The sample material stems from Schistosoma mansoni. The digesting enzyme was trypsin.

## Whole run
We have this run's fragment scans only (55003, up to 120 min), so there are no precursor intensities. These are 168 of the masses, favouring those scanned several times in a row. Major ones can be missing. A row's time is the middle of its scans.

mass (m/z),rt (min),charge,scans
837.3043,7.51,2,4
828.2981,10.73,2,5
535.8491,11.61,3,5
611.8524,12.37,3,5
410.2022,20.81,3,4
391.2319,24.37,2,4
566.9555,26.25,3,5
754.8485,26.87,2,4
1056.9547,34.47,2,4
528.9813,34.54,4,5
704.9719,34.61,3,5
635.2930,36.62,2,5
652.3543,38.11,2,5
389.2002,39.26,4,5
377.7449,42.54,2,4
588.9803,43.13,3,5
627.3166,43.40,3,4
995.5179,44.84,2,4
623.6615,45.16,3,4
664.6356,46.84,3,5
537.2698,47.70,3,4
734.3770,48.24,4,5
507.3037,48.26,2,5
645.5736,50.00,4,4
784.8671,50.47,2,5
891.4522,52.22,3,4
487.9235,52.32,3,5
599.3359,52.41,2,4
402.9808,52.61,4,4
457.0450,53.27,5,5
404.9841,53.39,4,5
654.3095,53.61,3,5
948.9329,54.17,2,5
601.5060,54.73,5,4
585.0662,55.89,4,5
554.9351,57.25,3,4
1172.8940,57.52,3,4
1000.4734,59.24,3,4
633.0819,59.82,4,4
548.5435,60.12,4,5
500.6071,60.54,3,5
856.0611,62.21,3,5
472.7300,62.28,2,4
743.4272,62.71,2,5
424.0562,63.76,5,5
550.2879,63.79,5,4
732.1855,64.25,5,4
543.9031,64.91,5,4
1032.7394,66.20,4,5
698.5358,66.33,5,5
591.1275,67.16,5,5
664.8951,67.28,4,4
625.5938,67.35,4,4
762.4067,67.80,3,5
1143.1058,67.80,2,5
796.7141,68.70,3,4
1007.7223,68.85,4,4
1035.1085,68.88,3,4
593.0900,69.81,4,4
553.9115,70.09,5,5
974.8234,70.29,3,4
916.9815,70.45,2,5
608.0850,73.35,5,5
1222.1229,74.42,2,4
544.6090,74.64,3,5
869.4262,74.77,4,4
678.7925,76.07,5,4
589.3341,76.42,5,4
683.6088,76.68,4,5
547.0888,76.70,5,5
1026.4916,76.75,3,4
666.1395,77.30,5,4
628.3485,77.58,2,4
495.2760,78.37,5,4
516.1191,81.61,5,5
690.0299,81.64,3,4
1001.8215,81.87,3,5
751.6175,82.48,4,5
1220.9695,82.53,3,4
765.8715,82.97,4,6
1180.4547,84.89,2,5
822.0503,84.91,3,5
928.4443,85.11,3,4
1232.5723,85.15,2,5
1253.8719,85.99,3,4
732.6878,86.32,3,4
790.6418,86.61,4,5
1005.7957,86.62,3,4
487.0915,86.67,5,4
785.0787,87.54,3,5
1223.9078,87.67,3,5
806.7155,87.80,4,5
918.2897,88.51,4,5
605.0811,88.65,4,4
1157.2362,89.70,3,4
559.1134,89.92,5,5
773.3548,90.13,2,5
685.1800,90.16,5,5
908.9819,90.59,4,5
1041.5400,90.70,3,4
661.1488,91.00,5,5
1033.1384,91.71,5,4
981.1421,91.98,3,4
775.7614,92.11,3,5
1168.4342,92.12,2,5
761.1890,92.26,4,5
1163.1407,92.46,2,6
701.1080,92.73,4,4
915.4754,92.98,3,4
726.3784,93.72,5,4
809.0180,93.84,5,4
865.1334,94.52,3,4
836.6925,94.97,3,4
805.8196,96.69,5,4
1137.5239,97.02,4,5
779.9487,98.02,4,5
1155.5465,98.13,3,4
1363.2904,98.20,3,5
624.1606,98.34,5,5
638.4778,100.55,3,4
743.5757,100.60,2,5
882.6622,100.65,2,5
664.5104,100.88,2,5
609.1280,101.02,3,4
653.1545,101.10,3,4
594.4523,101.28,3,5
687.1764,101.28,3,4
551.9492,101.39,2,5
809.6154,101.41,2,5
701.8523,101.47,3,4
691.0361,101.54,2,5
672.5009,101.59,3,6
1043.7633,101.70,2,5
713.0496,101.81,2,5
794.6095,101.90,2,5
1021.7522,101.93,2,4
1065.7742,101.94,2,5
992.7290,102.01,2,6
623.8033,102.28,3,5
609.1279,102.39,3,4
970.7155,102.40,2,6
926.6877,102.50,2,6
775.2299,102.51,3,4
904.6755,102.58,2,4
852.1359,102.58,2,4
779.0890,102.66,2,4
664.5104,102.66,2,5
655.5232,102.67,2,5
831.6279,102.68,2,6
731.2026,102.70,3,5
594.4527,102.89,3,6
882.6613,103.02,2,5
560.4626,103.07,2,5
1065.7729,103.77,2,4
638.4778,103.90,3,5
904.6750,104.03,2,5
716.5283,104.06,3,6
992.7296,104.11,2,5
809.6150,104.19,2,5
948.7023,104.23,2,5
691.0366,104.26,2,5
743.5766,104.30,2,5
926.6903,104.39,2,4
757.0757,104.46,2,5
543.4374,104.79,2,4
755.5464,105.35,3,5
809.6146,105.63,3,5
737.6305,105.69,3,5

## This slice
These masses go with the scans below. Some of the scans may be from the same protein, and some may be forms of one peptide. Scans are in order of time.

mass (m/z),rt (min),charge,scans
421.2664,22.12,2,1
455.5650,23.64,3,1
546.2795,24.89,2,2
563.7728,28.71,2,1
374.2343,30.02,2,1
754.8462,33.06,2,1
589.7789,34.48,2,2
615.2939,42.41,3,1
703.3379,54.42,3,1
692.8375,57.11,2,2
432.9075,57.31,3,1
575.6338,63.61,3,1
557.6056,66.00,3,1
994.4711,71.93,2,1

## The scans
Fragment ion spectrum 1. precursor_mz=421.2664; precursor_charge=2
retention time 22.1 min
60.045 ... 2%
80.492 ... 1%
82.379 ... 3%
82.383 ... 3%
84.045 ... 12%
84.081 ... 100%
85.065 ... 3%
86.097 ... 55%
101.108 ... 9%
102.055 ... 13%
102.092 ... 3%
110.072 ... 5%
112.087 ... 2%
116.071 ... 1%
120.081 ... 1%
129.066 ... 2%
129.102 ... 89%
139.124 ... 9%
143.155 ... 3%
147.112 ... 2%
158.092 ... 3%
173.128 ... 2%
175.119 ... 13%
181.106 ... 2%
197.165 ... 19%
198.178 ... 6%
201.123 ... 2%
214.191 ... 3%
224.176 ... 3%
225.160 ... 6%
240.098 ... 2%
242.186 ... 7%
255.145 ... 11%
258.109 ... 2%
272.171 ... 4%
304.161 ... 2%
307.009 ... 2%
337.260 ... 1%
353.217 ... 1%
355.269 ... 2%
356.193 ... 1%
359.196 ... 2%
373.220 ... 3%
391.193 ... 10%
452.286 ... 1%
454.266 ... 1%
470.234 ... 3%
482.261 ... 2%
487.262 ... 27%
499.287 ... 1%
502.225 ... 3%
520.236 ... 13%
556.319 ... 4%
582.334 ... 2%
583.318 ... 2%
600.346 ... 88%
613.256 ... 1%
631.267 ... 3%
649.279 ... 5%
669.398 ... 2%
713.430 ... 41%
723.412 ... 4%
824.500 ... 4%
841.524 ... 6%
Rank 1: KLPGGLTR
Probability: 0.55
From: Putative myosin heavy chain (A0A3Q0KL77), if the peptide is right
Peak assignments: [(84.081, "Imm-K-NH3"), (86.097, "Imm-L/I"), (101.108, "a1"), (112.087, "Imm-R-NH3"), (158.092, "y1-NH3"), (175.119, "y1"), (214.191, "a2"), (224.176, "b2-H2O"), (225.160, "b2-NH3"), (242.186, "b2"), (582.334, "y6-H2O"), (583.318, "y6-NH3"), (600.346, "y6"), (713.430, "y7"), (841.524, "p")]
Looks chimeric with: LKEQLEESER (3+), giving y2 304.161, y3 391.193, b4 499.287, y4 520.236, y5 649.279

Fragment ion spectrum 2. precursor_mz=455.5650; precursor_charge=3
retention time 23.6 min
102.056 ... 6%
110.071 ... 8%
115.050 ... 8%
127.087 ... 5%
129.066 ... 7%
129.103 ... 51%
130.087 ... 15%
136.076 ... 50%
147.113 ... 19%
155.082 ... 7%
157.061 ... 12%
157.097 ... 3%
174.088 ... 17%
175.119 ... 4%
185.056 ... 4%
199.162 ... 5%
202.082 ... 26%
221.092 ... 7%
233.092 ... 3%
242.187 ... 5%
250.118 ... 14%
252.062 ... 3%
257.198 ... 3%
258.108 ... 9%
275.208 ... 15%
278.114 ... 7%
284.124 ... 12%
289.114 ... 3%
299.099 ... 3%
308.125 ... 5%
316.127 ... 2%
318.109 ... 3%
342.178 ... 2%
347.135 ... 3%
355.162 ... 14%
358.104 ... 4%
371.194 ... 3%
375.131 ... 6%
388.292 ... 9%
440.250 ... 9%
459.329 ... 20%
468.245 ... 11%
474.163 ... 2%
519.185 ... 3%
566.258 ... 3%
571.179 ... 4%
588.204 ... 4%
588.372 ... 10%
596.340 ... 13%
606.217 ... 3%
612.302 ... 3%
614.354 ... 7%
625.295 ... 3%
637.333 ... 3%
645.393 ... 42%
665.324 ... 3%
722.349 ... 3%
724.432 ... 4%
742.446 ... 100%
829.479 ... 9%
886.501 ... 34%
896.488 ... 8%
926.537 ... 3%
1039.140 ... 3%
Rank 1: NSNYGSPGEALKK
Probability: 0.99
From: Sh3 domain grb2-like protein B1 (Endophilin B1) (G4V6X1)
Peak assignments: [(102.056, "Imm-E"), (127.087, "int(PG-CO)"), (129.103, "y1-H2O"), (130.087, "y1-NH3"), (136.076, "Imm-Y"), (147.113, "y1"), (155.082, "int(PG)"), (174.088, "a2"), (185.056, "b2-NH3"), (202.082, "b2"), (221.092, "int(YG)"), (242.187, "int(LK)"), (250.118, "int(NY-CO)"), (257.198, "y2-H2O"), (258.108, "int(GEA)"), (275.208, "y2"), (278.114, "int(NY)"), (284.124, "int(PGE)"), (299.099, "b3-NH3"), (308.125, "int(YGS)"), (316.127, "b3"), (355.162, "int(PGEA)"), (371.194, "int(GEAL)"), (388.292, "y3"), (459.329, "y4"), (468.245, "int(PGEAL)"), (519.185, "b5-NH3"), (588.372, "y5"), (596.340, "int(PGEALK)"), (606.217, "b6-NH3"), (645.393, "y6"), (724.432, "y7-H2O"), (742.446, "y7"), (829.479, "y8"), (886.501, "y9")]

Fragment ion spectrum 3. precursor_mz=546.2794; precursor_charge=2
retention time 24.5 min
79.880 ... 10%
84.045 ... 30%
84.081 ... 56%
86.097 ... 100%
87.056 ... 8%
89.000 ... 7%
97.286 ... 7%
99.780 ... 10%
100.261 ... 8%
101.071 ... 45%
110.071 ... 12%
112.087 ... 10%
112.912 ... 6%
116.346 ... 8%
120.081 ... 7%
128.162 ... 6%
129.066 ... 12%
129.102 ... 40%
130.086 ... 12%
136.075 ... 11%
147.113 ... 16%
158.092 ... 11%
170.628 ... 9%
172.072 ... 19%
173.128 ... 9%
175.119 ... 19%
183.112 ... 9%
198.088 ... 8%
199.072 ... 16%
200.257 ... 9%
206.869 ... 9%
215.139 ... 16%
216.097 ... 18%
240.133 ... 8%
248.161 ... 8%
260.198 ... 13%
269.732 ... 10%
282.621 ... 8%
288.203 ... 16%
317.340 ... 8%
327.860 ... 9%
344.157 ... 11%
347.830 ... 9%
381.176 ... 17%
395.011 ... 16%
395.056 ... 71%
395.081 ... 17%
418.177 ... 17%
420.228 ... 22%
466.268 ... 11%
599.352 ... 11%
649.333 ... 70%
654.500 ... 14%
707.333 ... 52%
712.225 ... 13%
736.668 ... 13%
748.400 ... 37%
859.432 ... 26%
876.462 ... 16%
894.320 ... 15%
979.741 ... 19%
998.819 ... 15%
Rank 1: TNQVTQC[Carbamidomethyl]LK
Probability: 0.99
From: Autophagy-related protein 16 domain-containing protein (A0A5K4FED0)
Peak assignments: [(84.045, "Imm-Q-NH3"), (84.081, "Imm-K-NH3"), (86.097, "Imm-L/I"), (87.056, "Imm-N"), (101.071, "Imm-Q"), (129.102, "y1-H2O"), (130.086, "y1-NH3"), (147.113, "y1"), (198.088, "b2-H2O"), (199.072, "b2-NH3"), (216.097, "b2"), (260.198, "y2"), (344.157, "b3"), (420.228, "y3"), (649.333, "y5"), (748.400, "y6"), (859.432, "y7-NH3"), (876.462, "y7")]

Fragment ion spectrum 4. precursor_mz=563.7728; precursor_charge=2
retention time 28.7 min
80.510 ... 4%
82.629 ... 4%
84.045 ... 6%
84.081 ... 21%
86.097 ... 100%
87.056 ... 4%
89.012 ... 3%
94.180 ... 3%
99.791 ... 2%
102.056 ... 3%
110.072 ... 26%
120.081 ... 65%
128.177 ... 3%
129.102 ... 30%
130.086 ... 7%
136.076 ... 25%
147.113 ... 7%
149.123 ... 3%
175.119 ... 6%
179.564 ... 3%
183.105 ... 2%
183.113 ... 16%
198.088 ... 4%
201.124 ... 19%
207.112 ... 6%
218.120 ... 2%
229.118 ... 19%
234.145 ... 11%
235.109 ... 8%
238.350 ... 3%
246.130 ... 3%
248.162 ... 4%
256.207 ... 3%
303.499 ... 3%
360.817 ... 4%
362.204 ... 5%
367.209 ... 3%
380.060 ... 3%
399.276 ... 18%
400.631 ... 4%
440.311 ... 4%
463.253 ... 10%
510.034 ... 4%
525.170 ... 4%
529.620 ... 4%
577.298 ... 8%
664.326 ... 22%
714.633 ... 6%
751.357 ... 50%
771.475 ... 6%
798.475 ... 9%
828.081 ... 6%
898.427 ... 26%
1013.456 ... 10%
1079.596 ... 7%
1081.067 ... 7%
Rank 1: LDFSSNTQSK
Probability: 0.99
From: Microtubule-associated protein (A0A3Q0KRD3)
Peak assignments: [(84.045, "Imm-Q-NH3"), (84.081, "Imm-K-NH3"), (86.097, "Imm-L/I"), (87.056, "Imm-N"), (120.081, "Imm-F"), (129.102, "y1-H2O"), (130.086, "y1-NH3"), (147.113, "y1"), (201.124, "a2"), (207.112, "int(FS-CO)"), (229.118, "b2"), (234.145, "y2"), (235.109, "int(FS)"), (362.204, "y3"), (463.253, "y4"), (577.298, "y5"), (664.326, "y6"), (751.357, "y7"), (898.427, "y8"), (1013.456, "y9")]

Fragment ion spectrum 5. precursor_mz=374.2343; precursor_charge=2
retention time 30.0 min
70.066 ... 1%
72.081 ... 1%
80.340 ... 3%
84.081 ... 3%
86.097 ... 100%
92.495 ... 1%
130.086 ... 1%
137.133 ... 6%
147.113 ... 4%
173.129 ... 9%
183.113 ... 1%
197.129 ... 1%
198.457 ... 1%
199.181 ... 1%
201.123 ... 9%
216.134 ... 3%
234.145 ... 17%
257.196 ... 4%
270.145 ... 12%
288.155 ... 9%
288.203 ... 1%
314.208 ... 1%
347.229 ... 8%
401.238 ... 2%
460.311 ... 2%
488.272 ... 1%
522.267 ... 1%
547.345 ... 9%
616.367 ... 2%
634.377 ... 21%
Rank 1: ISSLISK
Probability: 0.95
From: Sh3 domain grb2-like protein B1 (Endophilin B1) (G4V6X1)
Peak assignments: [(84.081, "Imm-K-NH3"), (86.097, "Imm-L/I"), (130.086, "y1-NH3"), (147.113, "y1"), (173.129, "a2"), (183.113, "b2-H2O"), (201.123, "b2"), (216.134, "y2-H2O"), (234.145, "y2"), (270.145, "b3-H2O"), (288.155, "b3"), (314.208, "int(SLI)"), (347.229, "y3"), (401.238, "b4"), (460.311, "y4"), (547.345, "y5"), (616.367, "y6-H2O"), (634.377, "y6")]

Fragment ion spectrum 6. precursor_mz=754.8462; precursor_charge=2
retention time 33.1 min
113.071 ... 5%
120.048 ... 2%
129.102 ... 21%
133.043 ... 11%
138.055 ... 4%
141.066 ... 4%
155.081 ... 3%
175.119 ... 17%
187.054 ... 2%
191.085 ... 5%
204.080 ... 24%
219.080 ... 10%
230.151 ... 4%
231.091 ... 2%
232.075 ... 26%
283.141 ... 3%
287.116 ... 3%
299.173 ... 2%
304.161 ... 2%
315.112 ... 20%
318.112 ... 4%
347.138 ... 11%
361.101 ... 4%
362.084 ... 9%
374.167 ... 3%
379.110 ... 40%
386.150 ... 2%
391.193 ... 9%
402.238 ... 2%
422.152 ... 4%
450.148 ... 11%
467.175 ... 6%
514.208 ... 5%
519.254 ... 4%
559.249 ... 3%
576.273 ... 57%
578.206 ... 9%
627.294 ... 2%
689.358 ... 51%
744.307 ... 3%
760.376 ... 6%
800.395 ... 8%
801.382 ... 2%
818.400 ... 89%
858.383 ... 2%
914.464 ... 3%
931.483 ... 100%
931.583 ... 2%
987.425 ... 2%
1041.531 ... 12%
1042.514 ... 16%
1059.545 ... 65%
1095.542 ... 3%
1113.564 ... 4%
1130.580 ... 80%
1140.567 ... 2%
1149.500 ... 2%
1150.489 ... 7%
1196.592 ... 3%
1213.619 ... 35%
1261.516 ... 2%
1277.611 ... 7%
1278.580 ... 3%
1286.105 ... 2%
Rank 1: C[Carbamidomethyl]AM[Oxidation]AQIEIGQSER
Probability: 0.99
From: Sh3 domain grb2-like protein B1 (Endophilin B1) (G4V6X1)
Peak assignments: [(133.043, "a1"), (175.119, "y1"), (191.085, "int(AM[Oxidation]-CO)"), (204.080, "a2"), (219.080, "int(AM[Oxidation])"), (232.075, "b2"), (299.173, "int(IGQ)"), (304.161, "y2"), (315.112, "b3-CH4SO"), (347.138, "int(M[Oxidation]AQ)"), (361.101, "b3-H2O"), (374.167, "y3-NH3"), (379.110, "b3"), (386.150, "b4-CH4SO"), (391.193, "y3"), (422.152, "a4"), (450.148, "b4"), (514.208, "b5-CH4SO"), (519.254, "y4"), (559.249, "y5-NH3"), (576.273, "y5"), (578.206, "b5"), (627.294, "b6-CH4SO"), (689.358, "y6"), (800.395, "y7-H2O"), (818.400, "y7"), (914.464, "y8-NH3"), (931.483, "y8"), (1041.531, "y9-H2O"), (1042.514, "y9-NH3"), (1059.545, "y9"), (1130.580, "y10"), (1213.619, "y11-CH4SO"), (1277.611, "y11")]

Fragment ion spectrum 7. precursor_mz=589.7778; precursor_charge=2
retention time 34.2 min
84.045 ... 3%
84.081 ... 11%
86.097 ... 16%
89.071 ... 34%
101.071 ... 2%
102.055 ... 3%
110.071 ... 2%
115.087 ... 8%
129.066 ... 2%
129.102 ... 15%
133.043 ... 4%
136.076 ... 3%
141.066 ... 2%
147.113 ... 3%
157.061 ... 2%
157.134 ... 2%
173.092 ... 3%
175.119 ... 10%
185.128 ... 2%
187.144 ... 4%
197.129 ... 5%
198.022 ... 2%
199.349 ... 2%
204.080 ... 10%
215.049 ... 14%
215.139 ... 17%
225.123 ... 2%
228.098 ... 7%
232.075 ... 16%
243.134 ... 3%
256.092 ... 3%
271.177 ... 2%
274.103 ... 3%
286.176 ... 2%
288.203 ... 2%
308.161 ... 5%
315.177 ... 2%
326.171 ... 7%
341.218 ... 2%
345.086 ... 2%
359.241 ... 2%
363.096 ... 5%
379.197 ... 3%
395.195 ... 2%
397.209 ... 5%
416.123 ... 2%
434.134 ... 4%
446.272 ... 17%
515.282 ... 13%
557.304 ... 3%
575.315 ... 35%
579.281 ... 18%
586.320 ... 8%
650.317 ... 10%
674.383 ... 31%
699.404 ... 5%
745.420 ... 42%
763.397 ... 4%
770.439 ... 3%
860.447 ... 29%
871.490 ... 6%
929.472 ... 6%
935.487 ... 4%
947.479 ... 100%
Rank 1: AC[Carbamidomethyl]SDAVESALR
Probability: 0.99
From: Sh3 domain grb2-like protein B1 (Endophilin B1) (G4V6X1)
Peak assignments: [(84.045, "Imm-E-H2O"), (86.097, "Imm-L/I"), (102.055, "Imm-E"), (133.043, "Imm-C(cam)"), (157.134, "int(AL-CO)"), (175.119, "y1"), (185.128, "int(AL)"), (204.080, "a2"), (232.075, "b2"), (256.092, "int(SDA-H2O)"), (271.177, "y2-NH3"), (274.103, "int(SDA)"), (288.203, "y2"), (345.086, "int(C[Carbamidomethyl]SD-H2O)"), (359.241, "y3"), (363.096, "int(C[Carbamidomethyl]SD)"), (416.123, "b4-H2O"), (434.134, "b4"), (446.272, "y4"), (557.304, "y5-H2O"), (575.315, "y5"), (674.383, "y6"), (745.420, "y7"), (860.447, "y8"), (929.472, "y9-H2O"), (947.479, "y9")]

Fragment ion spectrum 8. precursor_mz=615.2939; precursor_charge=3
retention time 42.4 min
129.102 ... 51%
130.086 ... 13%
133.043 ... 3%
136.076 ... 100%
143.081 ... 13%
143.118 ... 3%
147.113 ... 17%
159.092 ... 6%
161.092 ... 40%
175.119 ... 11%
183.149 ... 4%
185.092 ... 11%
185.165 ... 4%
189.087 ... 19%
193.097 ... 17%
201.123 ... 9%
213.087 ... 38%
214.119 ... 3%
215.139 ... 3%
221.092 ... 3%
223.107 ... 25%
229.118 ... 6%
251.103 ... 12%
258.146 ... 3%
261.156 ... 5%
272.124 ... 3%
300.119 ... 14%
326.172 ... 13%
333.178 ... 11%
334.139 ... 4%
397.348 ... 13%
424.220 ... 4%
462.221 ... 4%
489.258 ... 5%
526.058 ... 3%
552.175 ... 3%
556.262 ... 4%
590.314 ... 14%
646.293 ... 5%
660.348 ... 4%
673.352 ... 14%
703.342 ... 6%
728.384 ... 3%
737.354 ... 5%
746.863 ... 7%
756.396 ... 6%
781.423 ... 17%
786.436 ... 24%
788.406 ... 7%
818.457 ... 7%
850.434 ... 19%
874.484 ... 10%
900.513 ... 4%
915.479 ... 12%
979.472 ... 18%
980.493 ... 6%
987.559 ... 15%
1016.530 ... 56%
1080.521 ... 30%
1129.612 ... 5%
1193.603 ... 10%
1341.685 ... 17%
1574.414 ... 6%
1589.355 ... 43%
Rank 1: TSYSPDLTELM[Oxidation]KEGEK
Probability: 0.99
From: Sh3 domain grb2-like protein B1 (Endophilin B1) (G4V6X1)
Peak assignments: [(129.102, "y1-H2O"), (130.086, "y1-NH3"), (136.076, "Imm-Y"), (147.113, "y1"), (161.092, "a2"), (189.087, "b2"), (258.146, "y2-H2O"), (300.119, "int(SPD)"), (326.172, "int(PDL)"), (333.178, "y3"), (334.139, "b3-H2O"), (462.221, "y4"), (556.262, "int(PDLTE)"), (590.314, "y5"), (673.352, "y6-CH4SO"), (703.342, "y12^2+"), (737.354, "y6"), (746.863, "y13^2+"), (786.436, "y7-CH4SO"), (850.434, "y7"), (915.479, "y8-CH4SO"), (979.472, "y8"), (1016.530, "y9-CH4SO"), (1080.521, "y9"), (1129.612, "y10-CH4SO"), (1193.603, "y10"), (1341.685, "y12-CH4SO")]

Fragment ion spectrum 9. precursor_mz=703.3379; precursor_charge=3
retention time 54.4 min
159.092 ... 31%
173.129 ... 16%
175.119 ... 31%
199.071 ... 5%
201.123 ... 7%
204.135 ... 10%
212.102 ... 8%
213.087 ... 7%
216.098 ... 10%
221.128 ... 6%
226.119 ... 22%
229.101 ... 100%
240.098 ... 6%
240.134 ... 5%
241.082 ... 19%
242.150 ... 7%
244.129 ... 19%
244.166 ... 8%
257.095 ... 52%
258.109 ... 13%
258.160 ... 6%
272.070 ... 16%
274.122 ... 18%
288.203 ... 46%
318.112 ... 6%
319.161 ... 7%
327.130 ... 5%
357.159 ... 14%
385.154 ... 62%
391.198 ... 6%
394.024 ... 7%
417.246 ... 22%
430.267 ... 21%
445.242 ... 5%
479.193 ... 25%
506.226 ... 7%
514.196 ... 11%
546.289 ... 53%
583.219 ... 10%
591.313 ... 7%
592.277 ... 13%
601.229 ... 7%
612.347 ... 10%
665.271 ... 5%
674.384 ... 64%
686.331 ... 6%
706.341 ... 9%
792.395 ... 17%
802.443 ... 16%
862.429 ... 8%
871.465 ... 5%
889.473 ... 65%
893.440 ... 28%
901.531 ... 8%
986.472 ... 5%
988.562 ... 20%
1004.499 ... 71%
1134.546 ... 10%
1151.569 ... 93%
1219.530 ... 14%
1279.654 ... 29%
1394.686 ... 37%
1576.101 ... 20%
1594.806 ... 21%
Rank 1: C[Carbamidomethyl]LQ[Ammonia-loss]ESIDKFDSQKEELR
Probability: 0.75
From: Sh3 domain grb2-like protein B1 (Endophilin B1) (G4V6X1), if the peptide is right
Peak assignments: [(173.129, "int(SI-CO)"), (175.119, "y1"), (201.123, "int(SI)"), (213.087, "int(Q[Ammonia-loss]E-CO)"), (216.098, "int(SQ)"), (241.082, "int(Q[Ammonia-loss]E)"), (244.129, "int(DK)"), (274.122, "b2"), (288.203, "y2"), (357.159, "a3"), (385.154, "b3"), (391.198, "int(DKF)"), (417.246, "y3"), (445.242, "y7^2+"), (506.226, "int(DKFD)"), (514.196, "b4"), (546.289, "y4"), (583.219, "b5-H2O"), (601.229, "b5"), (674.384, "y5"), (802.443, "y6"), (862.429, "y14^2+"), (871.465, "y7-H2O"), (889.473, "y7"), (1004.499, "y8"), (1134.546, "y9-NH3"), (1151.569, "y9"), (1219.530, "b10"), (1279.654, "y10"), (1394.686, "y11"), (1594.806, "y13")]

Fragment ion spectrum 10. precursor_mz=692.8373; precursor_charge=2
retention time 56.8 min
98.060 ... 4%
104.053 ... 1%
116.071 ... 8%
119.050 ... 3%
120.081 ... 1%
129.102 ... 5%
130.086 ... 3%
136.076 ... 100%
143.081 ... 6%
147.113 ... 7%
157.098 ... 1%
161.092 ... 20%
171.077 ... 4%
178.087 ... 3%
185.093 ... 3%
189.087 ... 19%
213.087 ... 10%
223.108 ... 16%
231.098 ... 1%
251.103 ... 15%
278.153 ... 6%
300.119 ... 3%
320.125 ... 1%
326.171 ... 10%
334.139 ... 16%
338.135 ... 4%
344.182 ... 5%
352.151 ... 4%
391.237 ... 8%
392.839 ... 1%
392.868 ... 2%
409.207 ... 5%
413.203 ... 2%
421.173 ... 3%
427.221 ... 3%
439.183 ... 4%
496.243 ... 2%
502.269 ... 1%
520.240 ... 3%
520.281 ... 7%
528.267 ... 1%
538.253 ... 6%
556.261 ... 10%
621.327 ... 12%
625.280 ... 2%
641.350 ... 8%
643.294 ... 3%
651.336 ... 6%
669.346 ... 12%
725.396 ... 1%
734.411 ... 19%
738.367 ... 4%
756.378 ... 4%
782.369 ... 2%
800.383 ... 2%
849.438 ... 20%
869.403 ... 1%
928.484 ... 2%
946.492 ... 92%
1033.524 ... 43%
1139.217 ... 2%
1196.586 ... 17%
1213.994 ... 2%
Relative to scan 8, the neutral mass is about 459.20 Da lighter. Recurring here: scan 8's b2 and y1. Moved by the same mass: scan 8's y6 to 278.153 (y2 here), y7 to 391.237 (y3 here), y8 to 520.281 (y4 here), y9 to 621.327 (y5 here), y10 to 734.411 (y6 here).
Rank 1: TSYSPDLTELMK
Probability: 0.99
From: Sh3 domain grb2-like protein B1 (Endophilin B1) (G4V6X1)
Peak assignments: [(104.053, "Imm-M"), (129.102, "y1-H2O"), (130.086, "y1-NH3"), (136.076, "Imm-Y"), (147.113, "y1"), (157.098, "int(SP-CO)"), (161.092, "a2"), (171.077, "b2-H2O"), (185.093, "int(SP)"), (189.087, "b2"), (213.087, "int(PD)"), (223.108, "int(SY-CO)"), (231.098, "int(TE)"), (251.103, "int(SY)"), (278.153, "y2"), (300.119, "int(SPD)"), (320.125, "int(SYS-H2O)"), (326.171, "int(PDL)"), (334.139, "b3-H2O"), (338.135, "int(SYS)"), (344.182, "int(LTE)"), (352.151, "b3"), (391.237, "y3"), (413.203, "int(SPDL)"), (421.173, "b4-H2O"), (427.221, "int(PDLT)"), (439.183, "b4"), (502.269, "y4-H2O"), (520.281, "y4"), (556.261, "int(PDLTE)"), (621.327, "y5"), (669.346, "int(PDLTEL)"), (734.411, "y6"), (849.438, "y7"), (928.484, "y8-H2O"), (946.492, "y8"), (1033.524, "y9"), (1196.586, "y10")]

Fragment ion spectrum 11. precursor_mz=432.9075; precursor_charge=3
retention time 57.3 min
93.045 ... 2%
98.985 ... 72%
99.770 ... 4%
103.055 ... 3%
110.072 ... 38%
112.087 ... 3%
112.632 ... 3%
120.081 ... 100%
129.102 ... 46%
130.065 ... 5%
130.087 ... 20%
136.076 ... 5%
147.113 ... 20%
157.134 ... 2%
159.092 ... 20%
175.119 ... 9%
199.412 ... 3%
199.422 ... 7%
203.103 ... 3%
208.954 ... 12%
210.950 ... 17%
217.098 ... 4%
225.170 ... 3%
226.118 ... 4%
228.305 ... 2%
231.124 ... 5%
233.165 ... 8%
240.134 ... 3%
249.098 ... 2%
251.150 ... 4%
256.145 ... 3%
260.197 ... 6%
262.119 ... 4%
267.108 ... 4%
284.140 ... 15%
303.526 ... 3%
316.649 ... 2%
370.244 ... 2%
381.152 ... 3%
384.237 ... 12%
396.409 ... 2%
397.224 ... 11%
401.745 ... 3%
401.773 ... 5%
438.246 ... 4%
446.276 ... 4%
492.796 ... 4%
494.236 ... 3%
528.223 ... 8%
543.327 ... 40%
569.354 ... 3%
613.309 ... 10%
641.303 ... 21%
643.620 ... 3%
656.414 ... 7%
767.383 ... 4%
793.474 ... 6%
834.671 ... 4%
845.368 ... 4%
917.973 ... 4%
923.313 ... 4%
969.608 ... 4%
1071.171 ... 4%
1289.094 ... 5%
Rank 1: IFNEHLPWLK
Probability: 0.99
From: Microtubule-associated protein (A0A3Q0KRD3)
Peak assignments: [(110.072, "Imm-H"), (120.081, "Imm-F"), (129.102, "y1-H2O"), (130.087, "y1-NH3"), (147.113, "y1"), (159.092, "Imm-W"), (233.165, "a2"), (249.098, "int(EH-H2O)"), (251.150, "int(HL)"), (256.145, "int(PW-CO)"), (260.197, "y2"), (262.119, "int(FN)"), (267.108, "int(EH)"), (284.140, "int(PW)"), (381.152, "int(NEH)"), (397.224, "int(LPW)"), (446.276, "y3"), (494.236, "int(NEHL)"), (528.223, "int(FNEH)"), (543.327, "y4"), (613.309, "a5"), (641.303, "b5"), (656.414, "y5"), (793.474, "y6")]

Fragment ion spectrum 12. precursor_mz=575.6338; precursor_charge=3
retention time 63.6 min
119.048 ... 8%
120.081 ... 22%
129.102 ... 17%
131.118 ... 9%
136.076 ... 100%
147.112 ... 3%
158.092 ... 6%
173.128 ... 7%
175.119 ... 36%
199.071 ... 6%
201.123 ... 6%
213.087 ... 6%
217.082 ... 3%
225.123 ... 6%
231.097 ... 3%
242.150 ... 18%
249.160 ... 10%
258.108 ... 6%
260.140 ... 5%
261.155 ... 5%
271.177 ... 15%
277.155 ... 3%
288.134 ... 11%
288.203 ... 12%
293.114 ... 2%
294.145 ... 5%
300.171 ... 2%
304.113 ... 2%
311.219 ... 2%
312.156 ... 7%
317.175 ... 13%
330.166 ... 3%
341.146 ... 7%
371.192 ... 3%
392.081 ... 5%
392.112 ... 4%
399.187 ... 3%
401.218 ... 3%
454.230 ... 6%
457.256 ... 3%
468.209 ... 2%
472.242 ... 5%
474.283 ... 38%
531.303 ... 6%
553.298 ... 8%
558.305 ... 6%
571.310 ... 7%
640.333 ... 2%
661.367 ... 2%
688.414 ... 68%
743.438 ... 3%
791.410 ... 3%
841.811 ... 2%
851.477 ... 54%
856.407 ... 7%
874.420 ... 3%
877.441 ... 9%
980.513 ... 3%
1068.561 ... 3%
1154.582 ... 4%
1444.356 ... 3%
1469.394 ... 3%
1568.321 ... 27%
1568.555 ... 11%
Rank 1: LQETVSSEYITWLR
Probability: 0.99
From: Sh3 domain grb2-like protein B1 (Endophilin B1) (G4V6X1)
Peak assignments: [(136.076, "Imm-Y"), (158.092, "y1-NH3"), (173.128, "int(TV-CO)"), (175.119, "y1"), (199.071, "int(SE-H2O)"), (201.123, "int(TV)"), (213.087, "int(ET-H2O)"), (217.082, "int(SE)"), (225.123, "b2-NH3"), (231.097, "int(ET)"), (242.150, "b2"), (249.160, "int(YI-CO)"), (258.108, "int(QE)"), (260.140, "int(TW-CO)"), (271.177, "y2-NH3"), (277.155, "int(YI)"), (288.134, "int(TW)"), (288.203, "y2"), (293.114, "int(EY)"), (300.171, "int(WL)"), (304.113, "int(SSE)"), (312.156, "int(ETV-H2O)"), (330.166, "int(ETV)"), (371.192, "b3"), (401.218, "int(ITW)"), (454.230, "b4-H2O"), (457.256, "y3-NH3"), (472.242, "b4"), (474.283, "y3"), (553.298, "b5-H2O"), (558.305, "y4-NH3"), (571.310, "b5"), (640.333, "b6-H2O"), (688.414, "y5"), (851.477, "y6"), (856.407, "b8-H2O"), (874.420, "b8"), (980.513, "y7"), (1154.582, "y9")]

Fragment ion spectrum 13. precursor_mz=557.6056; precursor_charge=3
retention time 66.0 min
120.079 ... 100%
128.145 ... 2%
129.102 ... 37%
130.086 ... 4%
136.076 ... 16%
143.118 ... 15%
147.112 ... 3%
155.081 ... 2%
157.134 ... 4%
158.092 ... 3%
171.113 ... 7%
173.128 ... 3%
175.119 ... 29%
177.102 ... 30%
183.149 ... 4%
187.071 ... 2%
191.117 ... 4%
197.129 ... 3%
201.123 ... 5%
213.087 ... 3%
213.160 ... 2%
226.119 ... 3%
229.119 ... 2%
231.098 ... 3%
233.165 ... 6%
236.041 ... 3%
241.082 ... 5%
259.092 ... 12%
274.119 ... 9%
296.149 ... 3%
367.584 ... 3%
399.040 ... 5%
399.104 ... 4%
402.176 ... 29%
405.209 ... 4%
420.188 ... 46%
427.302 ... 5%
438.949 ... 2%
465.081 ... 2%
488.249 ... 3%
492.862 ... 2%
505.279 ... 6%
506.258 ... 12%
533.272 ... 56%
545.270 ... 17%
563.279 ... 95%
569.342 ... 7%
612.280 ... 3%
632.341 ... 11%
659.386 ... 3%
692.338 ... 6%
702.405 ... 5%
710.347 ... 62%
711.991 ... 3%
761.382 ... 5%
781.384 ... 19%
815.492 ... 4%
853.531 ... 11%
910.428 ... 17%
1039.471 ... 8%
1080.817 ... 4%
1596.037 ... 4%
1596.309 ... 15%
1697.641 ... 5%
Rank 1: [Carbamidomethyl]-FSQIVEEAFGTTER
Probability: 0.75
From: Sh3 domain grb2-like protein B1 (Endophilin B1) (G4V6X1), if the peptide is right
Peak assignments: [(120.079, "Imm-F"), (158.092, "y1-NH3"), (175.119, "y1"), (177.102, "a1"), (201.123, "int(VE-CO)"), (213.087, "int(TE-H2O)"), (213.160, "int(IV)"), (229.119, "int(VE)"), (231.098, "int(TE)"), (241.082, "int(EE-H2O)"), (259.092, "int(EE)"), (274.119, "b2-H2O"), (402.176, "b3-H2O"), (405.209, "y3"), (420.188, "b3"), (488.249, "y4-H2O"), (505.279, "a4"), (506.258, "y4"), (533.272, "b4"), (545.270, "y5-H2O"), (563.279, "y5"), (632.341, "b5"), (692.338, "y6-H2O"), (710.347, "y6"), (761.382, "b6"), (781.384, "y7"), (910.428, "y8"), (1039.471, "y9")]

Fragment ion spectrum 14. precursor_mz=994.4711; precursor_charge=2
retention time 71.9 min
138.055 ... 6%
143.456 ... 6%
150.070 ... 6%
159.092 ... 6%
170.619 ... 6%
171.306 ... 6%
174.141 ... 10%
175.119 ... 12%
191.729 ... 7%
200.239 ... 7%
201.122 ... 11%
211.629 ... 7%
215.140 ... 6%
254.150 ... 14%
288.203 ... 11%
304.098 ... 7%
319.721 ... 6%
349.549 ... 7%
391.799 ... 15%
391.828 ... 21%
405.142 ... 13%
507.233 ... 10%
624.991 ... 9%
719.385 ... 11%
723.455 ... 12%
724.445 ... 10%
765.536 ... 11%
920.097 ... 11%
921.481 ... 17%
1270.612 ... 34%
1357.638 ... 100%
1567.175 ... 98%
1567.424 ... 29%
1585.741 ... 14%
Rank 1: ITGMDISSDFTTVLAC[Carbamidomethyl]TR
Probability: 0.90
From: Autophagy-related protein 16 domain-containing protein (A0A5K4FED0)
Peak assignments: [(175.119, "y1"), (215.140, "b2"), (254.150, "b3-H2O"), (304.098, "int(GMD)"), (405.142, "int(TGMD)"), (507.233, "y4"), (719.385, "y6"), (921.481, "y8"), (1270.612, "y11"), (1357.638, "y12"), (1585.741, "y14")]

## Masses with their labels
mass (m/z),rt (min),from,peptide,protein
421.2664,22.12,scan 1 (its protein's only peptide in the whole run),KLPGGLTR (uncertain),"Putative myosin heavy chain (A0A3Q0KL77), if the peptide is right (rests on one peptide)"
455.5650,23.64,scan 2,NSNYGSPGEALKK,Sh3 domain grb2-like protein B1 (Endophilin B1) (G4V6X1)
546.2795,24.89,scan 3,TNQVTQC[Carbamidomethyl]LK,Autophagy-related protein 16 domain-containing protein (A0A5K4FED0)
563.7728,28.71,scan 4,LDFSSNTQSK,Microtubule-associated protein (A0A3Q0KRD3)
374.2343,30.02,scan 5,ISSLISK,Sh3 domain grb2-like protein B1 (Endophilin B1) (G4V6X1)
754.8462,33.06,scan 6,C[Carbamidomethyl]AM[Oxidation]AQIEIGQSER,Sh3 domain grb2-like protein B1 (Endophilin B1) (G4V6X1)
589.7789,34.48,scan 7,AC[Carbamidomethyl]SDAVESALR,Sh3 domain grb2-like protein B1 (Endophilin B1) (G4V6X1)
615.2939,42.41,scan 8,TSYSPDLTELM[Oxidation]KEGEK,Sh3 domain grb2-like protein B1 (Endophilin B1) (G4V6X1)
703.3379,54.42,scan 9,C[Carbamidomethyl]LQ[Ammonia-loss]ESIDKFDSQKEELR (uncertain),"Sh3 domain grb2-like protein B1 (Endophilin B1) (G4V6X1), if the peptide is right"
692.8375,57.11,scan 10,TSYSPDLTELMK,Sh3 domain grb2-like protein B1 (Endophilin B1) (G4V6X1)
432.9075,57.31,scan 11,IFNEHLPWLK,Microtubule-associated protein (A0A3Q0KRD3)
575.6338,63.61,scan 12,LQETVSSEYITWLR,Sh3 domain grb2-like protein B1 (Endophilin B1) (G4V6X1)
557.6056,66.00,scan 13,[Carbamidomethyl]-FSQIVEEAFGTTER (uncertain),"Sh3 domain grb2-like protein B1 (Endophilin B1) (G4V6X1), if the peptide is right"
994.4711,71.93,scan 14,ITGMDISSDFTTVLAC[Carbamidomethyl]TR,Autophagy-related protein 16 domain-containing protein (A0A5K4FED0)

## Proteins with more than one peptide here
- Scans 2, 5, 6, 7, 8, 10 and 12: 7 peptides of Sh3 domain grb2-like protein B1 (Endophilin B1) (G4V6X1). These scans cover residues 31-46, 98-130, 132-145 and 236-246 of its 248 residues. Scans 9 and 13 may belong here too.
- Scans 3 and 14: 2 peptides of Autophagy-related protein 16 domain-containing protein (A0A5K4FED0). These scans cover residues 428-445 and 456-464 of its 543 residues.
- Scans 4 and 11: 2 peptides of Microtubule-associated protein (A0A3Q0KRD3). These scans cover residues 294-303 and 353-362 of its 410 residues.